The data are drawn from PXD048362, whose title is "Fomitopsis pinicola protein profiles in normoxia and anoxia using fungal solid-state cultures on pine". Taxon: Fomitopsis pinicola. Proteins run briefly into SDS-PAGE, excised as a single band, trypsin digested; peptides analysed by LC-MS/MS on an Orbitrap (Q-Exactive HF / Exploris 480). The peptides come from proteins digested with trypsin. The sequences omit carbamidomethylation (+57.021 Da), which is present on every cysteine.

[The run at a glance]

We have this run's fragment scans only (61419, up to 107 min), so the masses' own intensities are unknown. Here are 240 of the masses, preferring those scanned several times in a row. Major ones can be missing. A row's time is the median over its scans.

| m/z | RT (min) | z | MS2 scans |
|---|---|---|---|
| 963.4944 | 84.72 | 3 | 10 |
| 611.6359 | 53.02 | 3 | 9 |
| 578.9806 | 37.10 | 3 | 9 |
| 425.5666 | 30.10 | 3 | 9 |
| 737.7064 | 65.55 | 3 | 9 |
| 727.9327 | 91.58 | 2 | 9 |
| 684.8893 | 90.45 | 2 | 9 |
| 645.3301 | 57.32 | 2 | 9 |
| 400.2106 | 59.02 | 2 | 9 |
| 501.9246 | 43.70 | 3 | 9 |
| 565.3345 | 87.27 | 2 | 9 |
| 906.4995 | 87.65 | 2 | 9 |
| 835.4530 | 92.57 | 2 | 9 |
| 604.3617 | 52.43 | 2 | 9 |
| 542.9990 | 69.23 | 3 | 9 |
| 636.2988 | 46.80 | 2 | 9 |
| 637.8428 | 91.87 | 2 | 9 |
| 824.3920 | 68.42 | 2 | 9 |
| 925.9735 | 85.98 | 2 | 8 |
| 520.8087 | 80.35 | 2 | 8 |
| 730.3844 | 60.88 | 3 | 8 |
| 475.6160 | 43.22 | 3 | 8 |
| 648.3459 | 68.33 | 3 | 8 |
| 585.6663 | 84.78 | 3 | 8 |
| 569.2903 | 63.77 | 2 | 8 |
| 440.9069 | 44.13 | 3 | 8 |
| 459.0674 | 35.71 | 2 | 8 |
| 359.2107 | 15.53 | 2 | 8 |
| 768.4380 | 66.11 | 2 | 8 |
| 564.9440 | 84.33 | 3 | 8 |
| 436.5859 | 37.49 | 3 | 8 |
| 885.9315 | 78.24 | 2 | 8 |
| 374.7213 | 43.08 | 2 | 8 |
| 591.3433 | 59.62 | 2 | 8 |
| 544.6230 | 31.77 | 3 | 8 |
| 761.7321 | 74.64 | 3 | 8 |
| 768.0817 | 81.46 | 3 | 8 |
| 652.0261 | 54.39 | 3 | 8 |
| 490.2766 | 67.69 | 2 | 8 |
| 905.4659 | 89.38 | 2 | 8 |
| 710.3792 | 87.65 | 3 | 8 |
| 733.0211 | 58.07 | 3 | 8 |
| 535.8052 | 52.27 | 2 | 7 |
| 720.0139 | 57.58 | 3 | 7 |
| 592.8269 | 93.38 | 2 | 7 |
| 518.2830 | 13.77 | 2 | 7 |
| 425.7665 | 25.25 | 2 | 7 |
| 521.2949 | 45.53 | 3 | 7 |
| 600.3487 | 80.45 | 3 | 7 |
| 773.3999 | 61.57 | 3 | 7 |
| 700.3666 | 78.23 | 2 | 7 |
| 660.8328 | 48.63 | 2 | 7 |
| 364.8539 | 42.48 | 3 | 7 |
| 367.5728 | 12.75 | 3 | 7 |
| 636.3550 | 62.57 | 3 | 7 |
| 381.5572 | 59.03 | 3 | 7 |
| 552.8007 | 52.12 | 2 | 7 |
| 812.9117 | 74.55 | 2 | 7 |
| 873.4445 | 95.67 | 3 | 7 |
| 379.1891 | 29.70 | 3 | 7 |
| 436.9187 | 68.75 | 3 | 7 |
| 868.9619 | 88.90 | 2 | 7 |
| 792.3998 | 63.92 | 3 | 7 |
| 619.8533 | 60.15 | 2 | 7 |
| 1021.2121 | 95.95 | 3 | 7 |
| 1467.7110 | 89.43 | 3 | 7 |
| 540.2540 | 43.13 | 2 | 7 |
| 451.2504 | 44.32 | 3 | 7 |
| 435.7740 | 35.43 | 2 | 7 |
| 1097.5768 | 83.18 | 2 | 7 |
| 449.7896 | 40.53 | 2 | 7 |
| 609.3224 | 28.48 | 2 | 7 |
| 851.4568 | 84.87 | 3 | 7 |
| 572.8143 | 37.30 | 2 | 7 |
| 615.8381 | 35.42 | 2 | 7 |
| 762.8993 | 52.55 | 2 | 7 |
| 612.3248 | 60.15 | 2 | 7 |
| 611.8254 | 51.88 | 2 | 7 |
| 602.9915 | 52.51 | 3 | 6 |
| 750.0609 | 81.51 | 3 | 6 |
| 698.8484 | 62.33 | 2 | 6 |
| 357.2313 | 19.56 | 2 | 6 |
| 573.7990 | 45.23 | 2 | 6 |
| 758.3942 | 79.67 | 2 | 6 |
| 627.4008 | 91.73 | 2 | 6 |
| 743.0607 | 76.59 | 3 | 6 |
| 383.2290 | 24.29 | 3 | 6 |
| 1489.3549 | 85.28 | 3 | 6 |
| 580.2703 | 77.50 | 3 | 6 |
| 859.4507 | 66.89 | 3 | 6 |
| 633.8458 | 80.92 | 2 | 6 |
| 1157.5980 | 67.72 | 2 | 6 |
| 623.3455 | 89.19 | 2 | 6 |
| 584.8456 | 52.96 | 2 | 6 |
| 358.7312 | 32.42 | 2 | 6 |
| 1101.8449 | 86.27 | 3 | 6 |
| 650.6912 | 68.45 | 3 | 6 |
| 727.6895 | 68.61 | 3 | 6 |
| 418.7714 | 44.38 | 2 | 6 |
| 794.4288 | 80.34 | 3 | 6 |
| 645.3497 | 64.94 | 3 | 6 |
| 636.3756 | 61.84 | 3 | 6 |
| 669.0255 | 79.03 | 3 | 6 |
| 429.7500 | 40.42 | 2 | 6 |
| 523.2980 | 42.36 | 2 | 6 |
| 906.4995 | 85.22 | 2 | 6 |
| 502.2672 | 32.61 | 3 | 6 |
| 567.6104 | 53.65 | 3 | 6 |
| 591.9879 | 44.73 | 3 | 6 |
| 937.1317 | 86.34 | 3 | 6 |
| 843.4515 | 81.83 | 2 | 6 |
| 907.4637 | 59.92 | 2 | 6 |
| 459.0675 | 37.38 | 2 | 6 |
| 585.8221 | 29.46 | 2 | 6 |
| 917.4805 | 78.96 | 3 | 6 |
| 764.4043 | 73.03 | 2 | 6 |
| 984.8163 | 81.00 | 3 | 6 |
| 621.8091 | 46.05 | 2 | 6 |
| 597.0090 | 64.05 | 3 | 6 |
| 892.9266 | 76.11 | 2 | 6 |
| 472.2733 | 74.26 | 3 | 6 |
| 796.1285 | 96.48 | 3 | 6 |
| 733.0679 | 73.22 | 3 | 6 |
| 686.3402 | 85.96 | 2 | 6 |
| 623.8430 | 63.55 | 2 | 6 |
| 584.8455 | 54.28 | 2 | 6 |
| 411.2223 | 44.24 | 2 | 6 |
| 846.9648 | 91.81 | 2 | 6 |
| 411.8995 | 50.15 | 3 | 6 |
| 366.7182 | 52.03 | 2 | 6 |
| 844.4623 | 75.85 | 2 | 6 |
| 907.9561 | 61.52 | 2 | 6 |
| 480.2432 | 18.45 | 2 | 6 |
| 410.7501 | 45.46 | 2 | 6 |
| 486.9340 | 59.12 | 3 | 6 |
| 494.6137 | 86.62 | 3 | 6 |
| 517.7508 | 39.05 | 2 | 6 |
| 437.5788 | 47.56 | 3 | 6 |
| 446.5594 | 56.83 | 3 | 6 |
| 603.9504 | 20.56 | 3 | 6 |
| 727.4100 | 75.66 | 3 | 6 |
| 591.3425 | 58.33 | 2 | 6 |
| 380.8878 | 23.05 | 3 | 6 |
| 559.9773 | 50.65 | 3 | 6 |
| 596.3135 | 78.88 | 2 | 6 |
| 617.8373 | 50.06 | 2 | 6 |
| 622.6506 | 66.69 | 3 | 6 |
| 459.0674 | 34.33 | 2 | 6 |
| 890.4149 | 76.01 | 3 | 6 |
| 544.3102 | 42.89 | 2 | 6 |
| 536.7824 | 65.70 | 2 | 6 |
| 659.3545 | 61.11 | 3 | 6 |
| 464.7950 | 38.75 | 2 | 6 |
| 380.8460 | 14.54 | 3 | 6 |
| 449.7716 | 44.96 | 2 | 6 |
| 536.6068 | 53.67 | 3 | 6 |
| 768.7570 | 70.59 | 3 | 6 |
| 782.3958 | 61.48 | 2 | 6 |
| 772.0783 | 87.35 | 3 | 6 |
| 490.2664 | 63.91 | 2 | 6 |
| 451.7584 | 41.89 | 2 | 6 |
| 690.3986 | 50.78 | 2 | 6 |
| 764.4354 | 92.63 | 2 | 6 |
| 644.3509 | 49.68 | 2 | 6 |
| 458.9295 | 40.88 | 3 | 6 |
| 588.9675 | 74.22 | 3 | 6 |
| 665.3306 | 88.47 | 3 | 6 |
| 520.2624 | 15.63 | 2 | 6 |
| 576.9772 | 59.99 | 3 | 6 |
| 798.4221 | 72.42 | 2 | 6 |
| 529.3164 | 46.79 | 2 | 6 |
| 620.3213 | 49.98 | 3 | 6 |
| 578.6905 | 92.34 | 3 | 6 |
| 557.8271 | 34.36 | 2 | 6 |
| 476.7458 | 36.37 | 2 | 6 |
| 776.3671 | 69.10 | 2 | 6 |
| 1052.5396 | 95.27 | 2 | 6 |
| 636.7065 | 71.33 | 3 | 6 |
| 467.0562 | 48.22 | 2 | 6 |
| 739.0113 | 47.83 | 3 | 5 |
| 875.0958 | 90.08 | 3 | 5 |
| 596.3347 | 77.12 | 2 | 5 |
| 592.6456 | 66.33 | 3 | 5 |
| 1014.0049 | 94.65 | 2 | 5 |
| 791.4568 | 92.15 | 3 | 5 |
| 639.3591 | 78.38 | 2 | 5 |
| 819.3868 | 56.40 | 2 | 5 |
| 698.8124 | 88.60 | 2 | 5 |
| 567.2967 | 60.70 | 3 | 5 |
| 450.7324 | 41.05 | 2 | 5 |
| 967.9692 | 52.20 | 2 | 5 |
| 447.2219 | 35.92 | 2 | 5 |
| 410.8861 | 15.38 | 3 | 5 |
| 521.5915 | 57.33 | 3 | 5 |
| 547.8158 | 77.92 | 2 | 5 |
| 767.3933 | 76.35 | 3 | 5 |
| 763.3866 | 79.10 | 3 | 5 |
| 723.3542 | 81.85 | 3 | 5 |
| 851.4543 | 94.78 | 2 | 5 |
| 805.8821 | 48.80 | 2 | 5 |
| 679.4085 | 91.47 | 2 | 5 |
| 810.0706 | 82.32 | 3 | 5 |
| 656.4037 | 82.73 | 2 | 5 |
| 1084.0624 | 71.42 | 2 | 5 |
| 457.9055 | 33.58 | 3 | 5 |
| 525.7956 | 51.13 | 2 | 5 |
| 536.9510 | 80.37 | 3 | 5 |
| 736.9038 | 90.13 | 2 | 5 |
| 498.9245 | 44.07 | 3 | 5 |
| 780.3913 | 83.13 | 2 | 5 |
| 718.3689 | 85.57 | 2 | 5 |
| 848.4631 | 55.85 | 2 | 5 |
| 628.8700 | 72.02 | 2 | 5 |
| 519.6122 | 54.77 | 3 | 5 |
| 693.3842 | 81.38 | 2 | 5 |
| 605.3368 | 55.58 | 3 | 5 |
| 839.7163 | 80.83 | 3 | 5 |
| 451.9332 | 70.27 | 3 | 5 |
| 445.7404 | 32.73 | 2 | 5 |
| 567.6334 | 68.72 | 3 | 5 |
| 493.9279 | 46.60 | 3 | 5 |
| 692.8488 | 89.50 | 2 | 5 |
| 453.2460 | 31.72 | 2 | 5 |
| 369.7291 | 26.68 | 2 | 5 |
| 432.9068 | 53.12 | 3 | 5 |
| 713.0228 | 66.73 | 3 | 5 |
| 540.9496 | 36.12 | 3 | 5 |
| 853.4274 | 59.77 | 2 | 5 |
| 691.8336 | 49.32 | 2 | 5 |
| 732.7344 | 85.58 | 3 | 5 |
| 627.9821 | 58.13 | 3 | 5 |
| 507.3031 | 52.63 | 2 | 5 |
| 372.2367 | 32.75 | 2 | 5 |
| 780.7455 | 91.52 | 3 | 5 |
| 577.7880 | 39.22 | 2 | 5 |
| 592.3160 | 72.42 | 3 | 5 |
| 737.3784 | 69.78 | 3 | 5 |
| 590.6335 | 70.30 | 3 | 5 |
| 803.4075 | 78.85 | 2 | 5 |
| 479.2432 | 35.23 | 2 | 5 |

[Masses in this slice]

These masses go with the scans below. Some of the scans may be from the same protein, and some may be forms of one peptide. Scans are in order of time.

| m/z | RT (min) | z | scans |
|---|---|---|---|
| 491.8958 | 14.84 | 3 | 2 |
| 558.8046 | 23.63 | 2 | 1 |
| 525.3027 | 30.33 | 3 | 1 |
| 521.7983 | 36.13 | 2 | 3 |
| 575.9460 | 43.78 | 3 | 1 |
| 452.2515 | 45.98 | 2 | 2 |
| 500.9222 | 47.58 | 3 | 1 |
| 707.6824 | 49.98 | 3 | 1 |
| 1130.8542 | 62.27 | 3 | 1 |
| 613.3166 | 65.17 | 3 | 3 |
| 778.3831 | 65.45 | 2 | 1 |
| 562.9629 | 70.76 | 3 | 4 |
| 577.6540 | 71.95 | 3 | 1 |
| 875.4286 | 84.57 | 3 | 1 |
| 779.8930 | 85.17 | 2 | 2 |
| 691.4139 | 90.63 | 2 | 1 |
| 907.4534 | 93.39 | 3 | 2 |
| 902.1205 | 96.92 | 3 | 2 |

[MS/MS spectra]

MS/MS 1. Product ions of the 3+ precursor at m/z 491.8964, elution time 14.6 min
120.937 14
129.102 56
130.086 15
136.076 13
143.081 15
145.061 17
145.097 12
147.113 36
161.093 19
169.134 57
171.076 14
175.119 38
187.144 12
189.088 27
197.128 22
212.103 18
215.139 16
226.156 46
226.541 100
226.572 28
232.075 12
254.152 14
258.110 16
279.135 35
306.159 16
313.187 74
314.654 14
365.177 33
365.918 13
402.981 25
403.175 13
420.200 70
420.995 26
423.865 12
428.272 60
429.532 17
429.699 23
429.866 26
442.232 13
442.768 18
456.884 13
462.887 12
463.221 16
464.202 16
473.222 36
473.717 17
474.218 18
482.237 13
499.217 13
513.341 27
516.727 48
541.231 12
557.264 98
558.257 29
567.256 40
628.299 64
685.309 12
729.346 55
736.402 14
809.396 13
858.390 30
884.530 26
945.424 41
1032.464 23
Fragment assignments:
- 175.119: y1
- 1032.464: y9
- 516.727: y9^2
- 313.187: b3
- 442.232: b4
- 557.264: b5
- 136.076: immonium Y
ID: AQLEDGHQEAGYR
Match confidence: 0.30

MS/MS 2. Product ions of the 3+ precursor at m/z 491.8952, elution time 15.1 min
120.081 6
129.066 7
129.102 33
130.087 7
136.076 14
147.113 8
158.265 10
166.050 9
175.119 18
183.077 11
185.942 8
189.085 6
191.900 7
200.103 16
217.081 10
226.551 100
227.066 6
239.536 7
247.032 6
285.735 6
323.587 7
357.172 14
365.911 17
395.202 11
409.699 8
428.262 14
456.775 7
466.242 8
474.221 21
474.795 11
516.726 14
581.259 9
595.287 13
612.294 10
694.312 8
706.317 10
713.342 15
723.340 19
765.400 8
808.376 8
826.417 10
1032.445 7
Fragment assignments:
- 175.119: y1
- 395.202: y3
- 466.242: y4
- 595.287: y5
- 723.340: y6
- 1032.445: y9
- 516.726: y9^2
- 581.259: y10^2
- 200.103: b2
- 706.317: y6-NH3
- 183.077: b2-NH3
- 136.076: immonium Y
ID: AQLEDGHQEAGYR
Match confidence: 0.99

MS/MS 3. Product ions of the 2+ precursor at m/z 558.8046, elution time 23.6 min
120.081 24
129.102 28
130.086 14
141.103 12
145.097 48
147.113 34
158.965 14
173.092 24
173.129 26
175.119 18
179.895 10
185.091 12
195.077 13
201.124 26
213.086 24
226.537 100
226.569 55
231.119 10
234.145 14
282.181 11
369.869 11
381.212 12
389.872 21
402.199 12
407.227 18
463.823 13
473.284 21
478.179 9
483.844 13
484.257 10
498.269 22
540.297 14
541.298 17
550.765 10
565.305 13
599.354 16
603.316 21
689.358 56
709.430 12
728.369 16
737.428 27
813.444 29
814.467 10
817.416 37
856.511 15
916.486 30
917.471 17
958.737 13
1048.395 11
Fragment assignments:
- 175.119: y1
- 473.284: y4
- 689.358: y6
- 817.416: y7
- 916.486: y8
- 201.124: b2
- 282.181: b3-H2O
- 173.129: a2
ID: VTVQTDGQIR
Match confidence: 0.99

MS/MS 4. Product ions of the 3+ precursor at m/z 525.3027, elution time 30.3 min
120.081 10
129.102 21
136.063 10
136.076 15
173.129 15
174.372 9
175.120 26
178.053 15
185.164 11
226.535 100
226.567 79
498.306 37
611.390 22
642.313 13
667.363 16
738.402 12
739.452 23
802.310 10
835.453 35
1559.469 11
Fragment assignments:
- 175.120: y1
- 667.363: y5
- 738.402: y6
- 835.453: y7
- 498.306: b4
- 611.390: b5
- 739.452: b6
ID: RILDIQPANIHQR
Match confidence: 0.99

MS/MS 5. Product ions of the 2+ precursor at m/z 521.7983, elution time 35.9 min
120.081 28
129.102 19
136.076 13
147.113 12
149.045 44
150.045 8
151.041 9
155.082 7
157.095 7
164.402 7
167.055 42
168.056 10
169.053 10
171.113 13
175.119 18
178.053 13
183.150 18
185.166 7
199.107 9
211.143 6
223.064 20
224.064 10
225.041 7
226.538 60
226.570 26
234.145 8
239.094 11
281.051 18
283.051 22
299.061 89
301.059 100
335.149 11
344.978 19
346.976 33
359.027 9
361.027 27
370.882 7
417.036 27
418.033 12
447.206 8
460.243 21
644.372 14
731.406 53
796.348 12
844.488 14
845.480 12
Fragment assignments:
- 175.119: y1
- 644.372: y6
- 731.406: y7
- 844.488: y8
- 199.107: b2
- 171.113: a2
ID: TPISALSPTR
Match confidence: 0.99

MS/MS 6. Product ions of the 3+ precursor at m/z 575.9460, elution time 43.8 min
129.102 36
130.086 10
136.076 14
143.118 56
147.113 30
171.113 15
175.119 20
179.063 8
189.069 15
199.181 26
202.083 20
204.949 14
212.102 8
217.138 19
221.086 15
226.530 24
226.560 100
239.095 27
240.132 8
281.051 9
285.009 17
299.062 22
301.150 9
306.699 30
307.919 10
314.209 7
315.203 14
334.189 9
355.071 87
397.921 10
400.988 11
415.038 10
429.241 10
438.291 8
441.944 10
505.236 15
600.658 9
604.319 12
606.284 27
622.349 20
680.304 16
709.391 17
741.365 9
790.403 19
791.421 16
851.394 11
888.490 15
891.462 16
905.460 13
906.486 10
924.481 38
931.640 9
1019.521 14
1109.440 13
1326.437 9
Fragment assignments:
- 175.119: y1
- 505.236: y4
- 606.284: y5
- 1109.440: y9
- 680.304: y11^2
- 171.113: b2
- 143.118: a2
ID: GLPVHIECDVTNTDR
Match confidence: 0.90
Further peaks fit a co-eluting peptide: LLSQYAQSLK [z=2] - y1 147.113, b3 314.209, y6 709.391, b8 891.462, y8 924.481

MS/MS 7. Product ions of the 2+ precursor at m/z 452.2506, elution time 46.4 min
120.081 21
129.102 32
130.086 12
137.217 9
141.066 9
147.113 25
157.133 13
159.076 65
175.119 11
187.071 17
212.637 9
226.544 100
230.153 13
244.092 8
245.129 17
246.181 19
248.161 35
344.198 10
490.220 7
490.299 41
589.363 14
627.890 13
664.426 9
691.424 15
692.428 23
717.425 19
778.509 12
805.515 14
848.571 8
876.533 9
Fragment assignments:
- 147.113: y1
- 246.181: y2
- 490.299: y4
- 589.363: y5
- 717.425: y7
- 187.071: b2
- 244.092: b3
- 129.102: y1-H2O
- 130.086: y1-NH3
- 159.076: a2
- 344.198: int VPF
- 120.081: immonium F
ID: DAGAVPFVK
Match confidence: 0.99

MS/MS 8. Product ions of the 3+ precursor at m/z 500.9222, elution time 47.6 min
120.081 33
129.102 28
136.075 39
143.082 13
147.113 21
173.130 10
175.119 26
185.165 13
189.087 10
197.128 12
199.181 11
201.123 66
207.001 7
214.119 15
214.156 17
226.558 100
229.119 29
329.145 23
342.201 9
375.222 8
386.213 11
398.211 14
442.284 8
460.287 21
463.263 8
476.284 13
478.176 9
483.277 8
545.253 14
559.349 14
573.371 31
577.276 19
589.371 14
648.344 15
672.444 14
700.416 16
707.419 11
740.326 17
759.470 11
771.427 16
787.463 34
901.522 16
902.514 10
Fragment assignments: none
ID: unassigned

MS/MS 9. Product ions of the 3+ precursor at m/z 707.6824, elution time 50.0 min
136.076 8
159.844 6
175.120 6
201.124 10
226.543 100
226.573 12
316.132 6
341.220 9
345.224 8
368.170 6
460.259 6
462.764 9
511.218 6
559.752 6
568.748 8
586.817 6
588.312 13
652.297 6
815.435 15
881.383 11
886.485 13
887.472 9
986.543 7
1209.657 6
Fragment assignments:
- 175.120: y1
- 345.224: y3
- 460.259: y4
- 588.312: y5
- 815.435: y7
- 886.485: y8
- 652.297: b7
- 881.383: b9
- 568.748: b12^2
- 559.752: b12-H2O^2
ID: SGGEAHINDPSAVANLQDAVR
Match confidence: 0.90

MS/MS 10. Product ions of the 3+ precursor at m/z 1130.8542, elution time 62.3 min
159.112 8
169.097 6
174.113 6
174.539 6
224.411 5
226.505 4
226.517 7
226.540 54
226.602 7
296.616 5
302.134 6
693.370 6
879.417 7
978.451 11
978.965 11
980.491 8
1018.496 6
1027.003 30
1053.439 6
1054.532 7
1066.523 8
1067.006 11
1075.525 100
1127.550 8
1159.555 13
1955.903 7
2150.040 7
Fragment assignments: none
ID: no reliable match

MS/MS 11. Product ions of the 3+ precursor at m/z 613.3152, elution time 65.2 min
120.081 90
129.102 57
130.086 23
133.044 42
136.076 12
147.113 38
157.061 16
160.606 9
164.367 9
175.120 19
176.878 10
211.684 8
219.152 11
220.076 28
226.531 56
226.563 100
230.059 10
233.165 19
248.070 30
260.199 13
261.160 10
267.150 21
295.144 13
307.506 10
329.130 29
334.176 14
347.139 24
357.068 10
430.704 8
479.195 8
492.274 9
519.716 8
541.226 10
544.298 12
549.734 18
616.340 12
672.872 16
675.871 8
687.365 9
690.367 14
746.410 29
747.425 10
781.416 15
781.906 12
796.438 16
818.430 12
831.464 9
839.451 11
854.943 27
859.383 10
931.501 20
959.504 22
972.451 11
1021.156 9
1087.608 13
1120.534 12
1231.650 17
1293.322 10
Fragment assignments:
- 147.113: y1
- 260.199: y2
- 959.504: y8
- 1087.608: y9
- 544.298: y9^2
- 1231.650: y11
- 616.340: y11^2
- 672.872: y12^2
- 746.410: y13^2
- 839.451: y15^2
- 248.070: b2
- 347.139: b3
- 129.102: y1-H2O
- 130.086: y1-NH3
- 230.059: b2-H2O
- 329.130: b3-H2O
- 133.044: a1
- 220.076: a2
- 233.165: int FL-CO
- 261.160: int FL
- 334.176: int SVF
- 120.081: immonium F
ID: CSVFLGSKEDVQD[+14.0157]VIK
Match confidence: 0.35
Runners-up: CSVFLGSKED[+14.0157]VQDVIK, 0.35; CSVFLGSKE[+14.0157]DVQDVIK, 0.20

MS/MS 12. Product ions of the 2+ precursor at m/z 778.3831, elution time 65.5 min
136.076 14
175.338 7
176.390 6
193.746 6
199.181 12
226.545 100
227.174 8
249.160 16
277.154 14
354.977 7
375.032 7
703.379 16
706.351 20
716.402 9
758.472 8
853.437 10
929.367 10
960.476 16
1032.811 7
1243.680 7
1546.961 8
Fragment assignments:
- 706.351: y6
- 853.437: y7
- 227.174: b2
- 199.181: a2
ID: LLM[+15.9949]TNNFPEFTGR
Match confidence: 0.90

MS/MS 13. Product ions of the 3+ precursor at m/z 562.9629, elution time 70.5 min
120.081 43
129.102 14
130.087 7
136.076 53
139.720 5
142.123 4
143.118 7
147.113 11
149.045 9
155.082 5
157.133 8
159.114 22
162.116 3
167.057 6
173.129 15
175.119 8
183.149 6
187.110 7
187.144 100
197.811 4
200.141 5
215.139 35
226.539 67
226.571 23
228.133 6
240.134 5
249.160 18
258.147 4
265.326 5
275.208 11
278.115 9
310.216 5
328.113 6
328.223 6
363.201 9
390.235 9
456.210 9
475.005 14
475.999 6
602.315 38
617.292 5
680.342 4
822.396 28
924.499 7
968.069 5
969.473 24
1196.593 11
Fragment assignments:
- 147.113: y1
- 275.208: y2
- 390.235: y3
- 602.315: y5
- 822.396: y7
- 969.473: y8
- 1196.593: y11
- 215.139: b2
- 328.223: b3
- 129.102: y1-H2O
- 130.087: y1-NH3
- 187.110: y3-NH3^2
- 310.216: b3-H2O
- 187.144: a2
- 228.133: int GGI
- 278.115: int YGG
- 328.113: int PDD
- 456.210: int PDDK
- 120.081: immonium F
- 136.076: immonium Y
ID: TLLYGGIFGYPDDKK
Match confidence: 0.99

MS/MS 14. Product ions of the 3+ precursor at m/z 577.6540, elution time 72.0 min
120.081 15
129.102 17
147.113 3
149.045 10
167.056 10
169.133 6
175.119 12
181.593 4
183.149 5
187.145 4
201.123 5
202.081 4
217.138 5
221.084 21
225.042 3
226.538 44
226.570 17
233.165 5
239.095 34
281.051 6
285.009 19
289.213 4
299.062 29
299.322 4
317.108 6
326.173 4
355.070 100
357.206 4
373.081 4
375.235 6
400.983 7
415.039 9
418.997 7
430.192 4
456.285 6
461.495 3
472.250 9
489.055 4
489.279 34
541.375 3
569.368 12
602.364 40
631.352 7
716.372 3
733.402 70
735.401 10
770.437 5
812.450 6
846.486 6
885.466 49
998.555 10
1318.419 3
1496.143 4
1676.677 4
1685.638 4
Fragment assignments:
- 175.119: y1
- 375.235: y3
- 489.279: y4
- 602.364: y5
- 733.402: y6
- 846.486: y7
- 456.285: b4
- 569.368: b5
- 770.437: b7
- 885.466: b8
- 998.555: b9
- 472.250: y4-NH3
- 716.372: y6-NH3
- 541.375: a5
- 317.108: int SND
- 430.192: int LSND
ID: KLDVLSNDIMINSLR
Match confidence: 0.99

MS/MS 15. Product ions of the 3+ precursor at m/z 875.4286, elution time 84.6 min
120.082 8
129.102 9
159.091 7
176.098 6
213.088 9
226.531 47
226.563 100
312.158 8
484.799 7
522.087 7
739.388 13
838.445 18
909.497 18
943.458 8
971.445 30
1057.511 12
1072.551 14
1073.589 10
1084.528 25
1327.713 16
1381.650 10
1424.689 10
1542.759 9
Fragment assignments:
- 739.388: y6
- 838.445: y7
- 909.497: y8
- 1072.551: y9
- 971.445: b9
- 1084.528: b10
- 1424.689: b14
- 943.458: b18^2
- 120.082: immonium F
ID: EAERDIGAELPDAGQYAVGNVFFR
Match confidence: 0.90

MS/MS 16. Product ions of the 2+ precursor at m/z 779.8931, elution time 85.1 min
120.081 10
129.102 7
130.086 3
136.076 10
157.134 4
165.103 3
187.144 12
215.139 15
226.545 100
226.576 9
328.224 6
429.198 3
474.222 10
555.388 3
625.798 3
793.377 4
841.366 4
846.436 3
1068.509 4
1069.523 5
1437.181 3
Relative to scan 13, the neutral mass is about 128.10 Da lighter. The peaks in common include that scan's b2 and b3. Shifted by that mass: scan 13's y5 to 474.222 (y4 here), y8 to 841.366 (y7 here), y11 to 1068.509 (y10 here).
Fragment assignments:
- 474.222: y4
- 841.366: y7
- 1068.509: y10
- 215.139: b2
- 328.224: b3
- 129.102: y1-H2O
- 130.086: y1-NH3
- 187.144: a2
- 120.081: immonium F
- 136.076: immonium Y
ID: TLLYGGIFGYPDDK
Match confidence: 0.90

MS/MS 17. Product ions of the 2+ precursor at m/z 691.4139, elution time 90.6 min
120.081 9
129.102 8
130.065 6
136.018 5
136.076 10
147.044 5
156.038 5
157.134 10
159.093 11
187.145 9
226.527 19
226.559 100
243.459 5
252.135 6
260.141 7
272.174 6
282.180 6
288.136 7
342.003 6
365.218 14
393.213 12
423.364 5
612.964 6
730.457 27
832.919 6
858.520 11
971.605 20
Fragment assignments:
- 730.457: y6
- 858.520: y7
- 971.605: y8
- 393.213: b4-H2O
- 282.180: int PAI
- 120.081: immonium F
ID: EPAILQPFVVLR
Match confidence: 0.90

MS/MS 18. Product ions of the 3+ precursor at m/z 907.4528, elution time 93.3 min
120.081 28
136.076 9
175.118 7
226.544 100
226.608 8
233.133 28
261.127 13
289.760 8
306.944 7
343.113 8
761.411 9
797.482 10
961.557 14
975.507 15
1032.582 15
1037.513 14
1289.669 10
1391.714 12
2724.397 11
Fragment assignments:
- 175.118: y1
- 961.557: y10
- 1032.582: y11
- 1289.669: y13
- 975.507: y19^2
- 261.127: b2
- 233.133: a2
- 120.081: immonium F
- 136.076: immonium Y
ID: M[+15.9949]LYEAFPMAFLTEQAGGLATTGTKR
Match confidence: 0.90

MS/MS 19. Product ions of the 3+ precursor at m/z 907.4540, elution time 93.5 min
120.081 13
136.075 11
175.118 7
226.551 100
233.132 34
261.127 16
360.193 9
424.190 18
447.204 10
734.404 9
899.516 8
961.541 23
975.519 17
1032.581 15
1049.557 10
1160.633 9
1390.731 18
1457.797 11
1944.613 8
Same precursor as scan 18 and at about the same time. Shared peaks include that scan's b2, y1, y10, y11 and y19^2.
Fragment assignments:
- 175.118: y1
- 734.404: y7
- 961.541: y10
- 1032.581: y11
- 1160.633: y12
- 1390.731: y14
- 975.519: y19^2
- 261.127: b2
- 424.190: b3
- 360.193: b3-CH4SO
- 233.132: a2
- 447.204: int AFPM
- 120.081: immonium F
- 136.075: immonium Y
ID: M[+15.9949]LYEAFPMAFLTEQAGGLATTGTKR
Match confidence: 0.90

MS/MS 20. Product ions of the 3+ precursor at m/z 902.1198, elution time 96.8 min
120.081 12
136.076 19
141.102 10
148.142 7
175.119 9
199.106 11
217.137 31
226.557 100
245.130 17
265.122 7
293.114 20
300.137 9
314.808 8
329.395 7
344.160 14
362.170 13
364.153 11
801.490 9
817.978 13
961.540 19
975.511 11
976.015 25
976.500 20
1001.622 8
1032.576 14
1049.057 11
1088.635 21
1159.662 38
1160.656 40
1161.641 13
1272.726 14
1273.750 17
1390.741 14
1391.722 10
Relative to scan 18, the neutral mass is about 16.00 Da lighter. The peaks in common include scan 18's y1, y10, y11 and y19^2. Moved by the same mass: that scan's b2 to 245.130.
Fragment assignments:
- 175.119: y1
- 961.540: y10
- 1032.576: y11
- 1160.656: y12
- 1390.741: y14
- 975.511: y19^2
- 1049.057: y20^2
- 245.130: b2
- 217.137: a2
- 300.137: int PMA
- 364.153: int YEA
- 120.081: immonium F
- 136.076: immonium Y
ID: MLYEAFPMAFLTEQAGGLATTGTKR
Match confidence: 0.90

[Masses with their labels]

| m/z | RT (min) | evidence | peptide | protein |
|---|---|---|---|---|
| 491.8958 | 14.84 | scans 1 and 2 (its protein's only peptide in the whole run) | AQLEDGHQEAGYR | DUF92-domain-containing protein (A0A165TY83) (rests on one peptide) |
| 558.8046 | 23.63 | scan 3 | VTVQTDGQIR | Glutamate synthase [NADH] (S8ELY4) |
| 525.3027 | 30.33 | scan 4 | RILDIQPANIHQR | Fructose-1,6-bisphosphatase (S8E531) |
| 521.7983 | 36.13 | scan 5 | TPISALSPTR | Glutamate synthase [NADH] (S8ELY4) |
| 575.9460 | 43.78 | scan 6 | GLPVHIECDVTNTDR | Glutamate synthase [NADH] (S8ELY4) |
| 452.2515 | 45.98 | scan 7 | DAGAVPFVK | amidase (S8DNA7) |
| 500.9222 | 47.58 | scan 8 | unknown | - |
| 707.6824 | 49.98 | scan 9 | SGGEAHINDPSAVANLQDAVR | Glutamate synthase [NADH] (S8ELY4) |
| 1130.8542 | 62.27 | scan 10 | unknown | - |
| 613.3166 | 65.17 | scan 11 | CSVFLGSKEDVQD[+14.0157]VIK (site uncertain) | Fructose-1,6-bisphosphatase (S8E531) |
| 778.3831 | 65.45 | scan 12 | LLM[+15.9949]TNNFPEFTGR | Glutamate synthase [NADH] (S8ELY4) |
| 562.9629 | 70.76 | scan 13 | TLLYGGIFGYPDDKK | Fructose-1,6-bisphosphatase (S8E531) |
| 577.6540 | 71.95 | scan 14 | KLDVLSNDIMINSLR | Fructose-1,6-bisphosphatase (S8E531) |
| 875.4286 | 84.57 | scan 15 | EAERDIGAELPDAGQYAVGNVFFR | Glutamate synthase [NADH] (S8ELY4) |
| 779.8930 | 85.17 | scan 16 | TLLYGGIFGYPDDK | Fructose-1,6-bisphosphatase (S8E531) |
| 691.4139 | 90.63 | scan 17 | EPAILQPFVVLR | Glutamate synthase [NADH] (S8ELY4) |
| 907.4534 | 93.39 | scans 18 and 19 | M[+15.9949]LYEAFPMAFLTEQAGGLATTGTKR | Fructose-1,6-bisphosphatase (S8E531) |
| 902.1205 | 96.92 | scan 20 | MLYEAFPMAFLTEQAGGLATTGTKR | Fructose-1,6-bisphosphatase (S8E531) |

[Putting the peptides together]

- Scans 3, 5, 6, 9, 12, 15 and 17: 7 peptides of Glutamate synthase [NADH] (FOMPIDRAFT_1044546, S8ELY4, Fomitopsis schrenkii). These scans cover residues 116-139, 185-196, 866-886, 1150-1159, 1314-1328, 1599-1608 and 1723-1735 of its 2153 residues.
- Scans 4, 11, 13, 14, 16, 18, 19 and 20: 6 peptides of Fructose-1,6-bisphosphatase (FOMPIDRAFT_1024556, S8E531, Fomitopsis schrenkii). These scans cover residues 75-89, 258-272 and 280-332 of its 343 residues.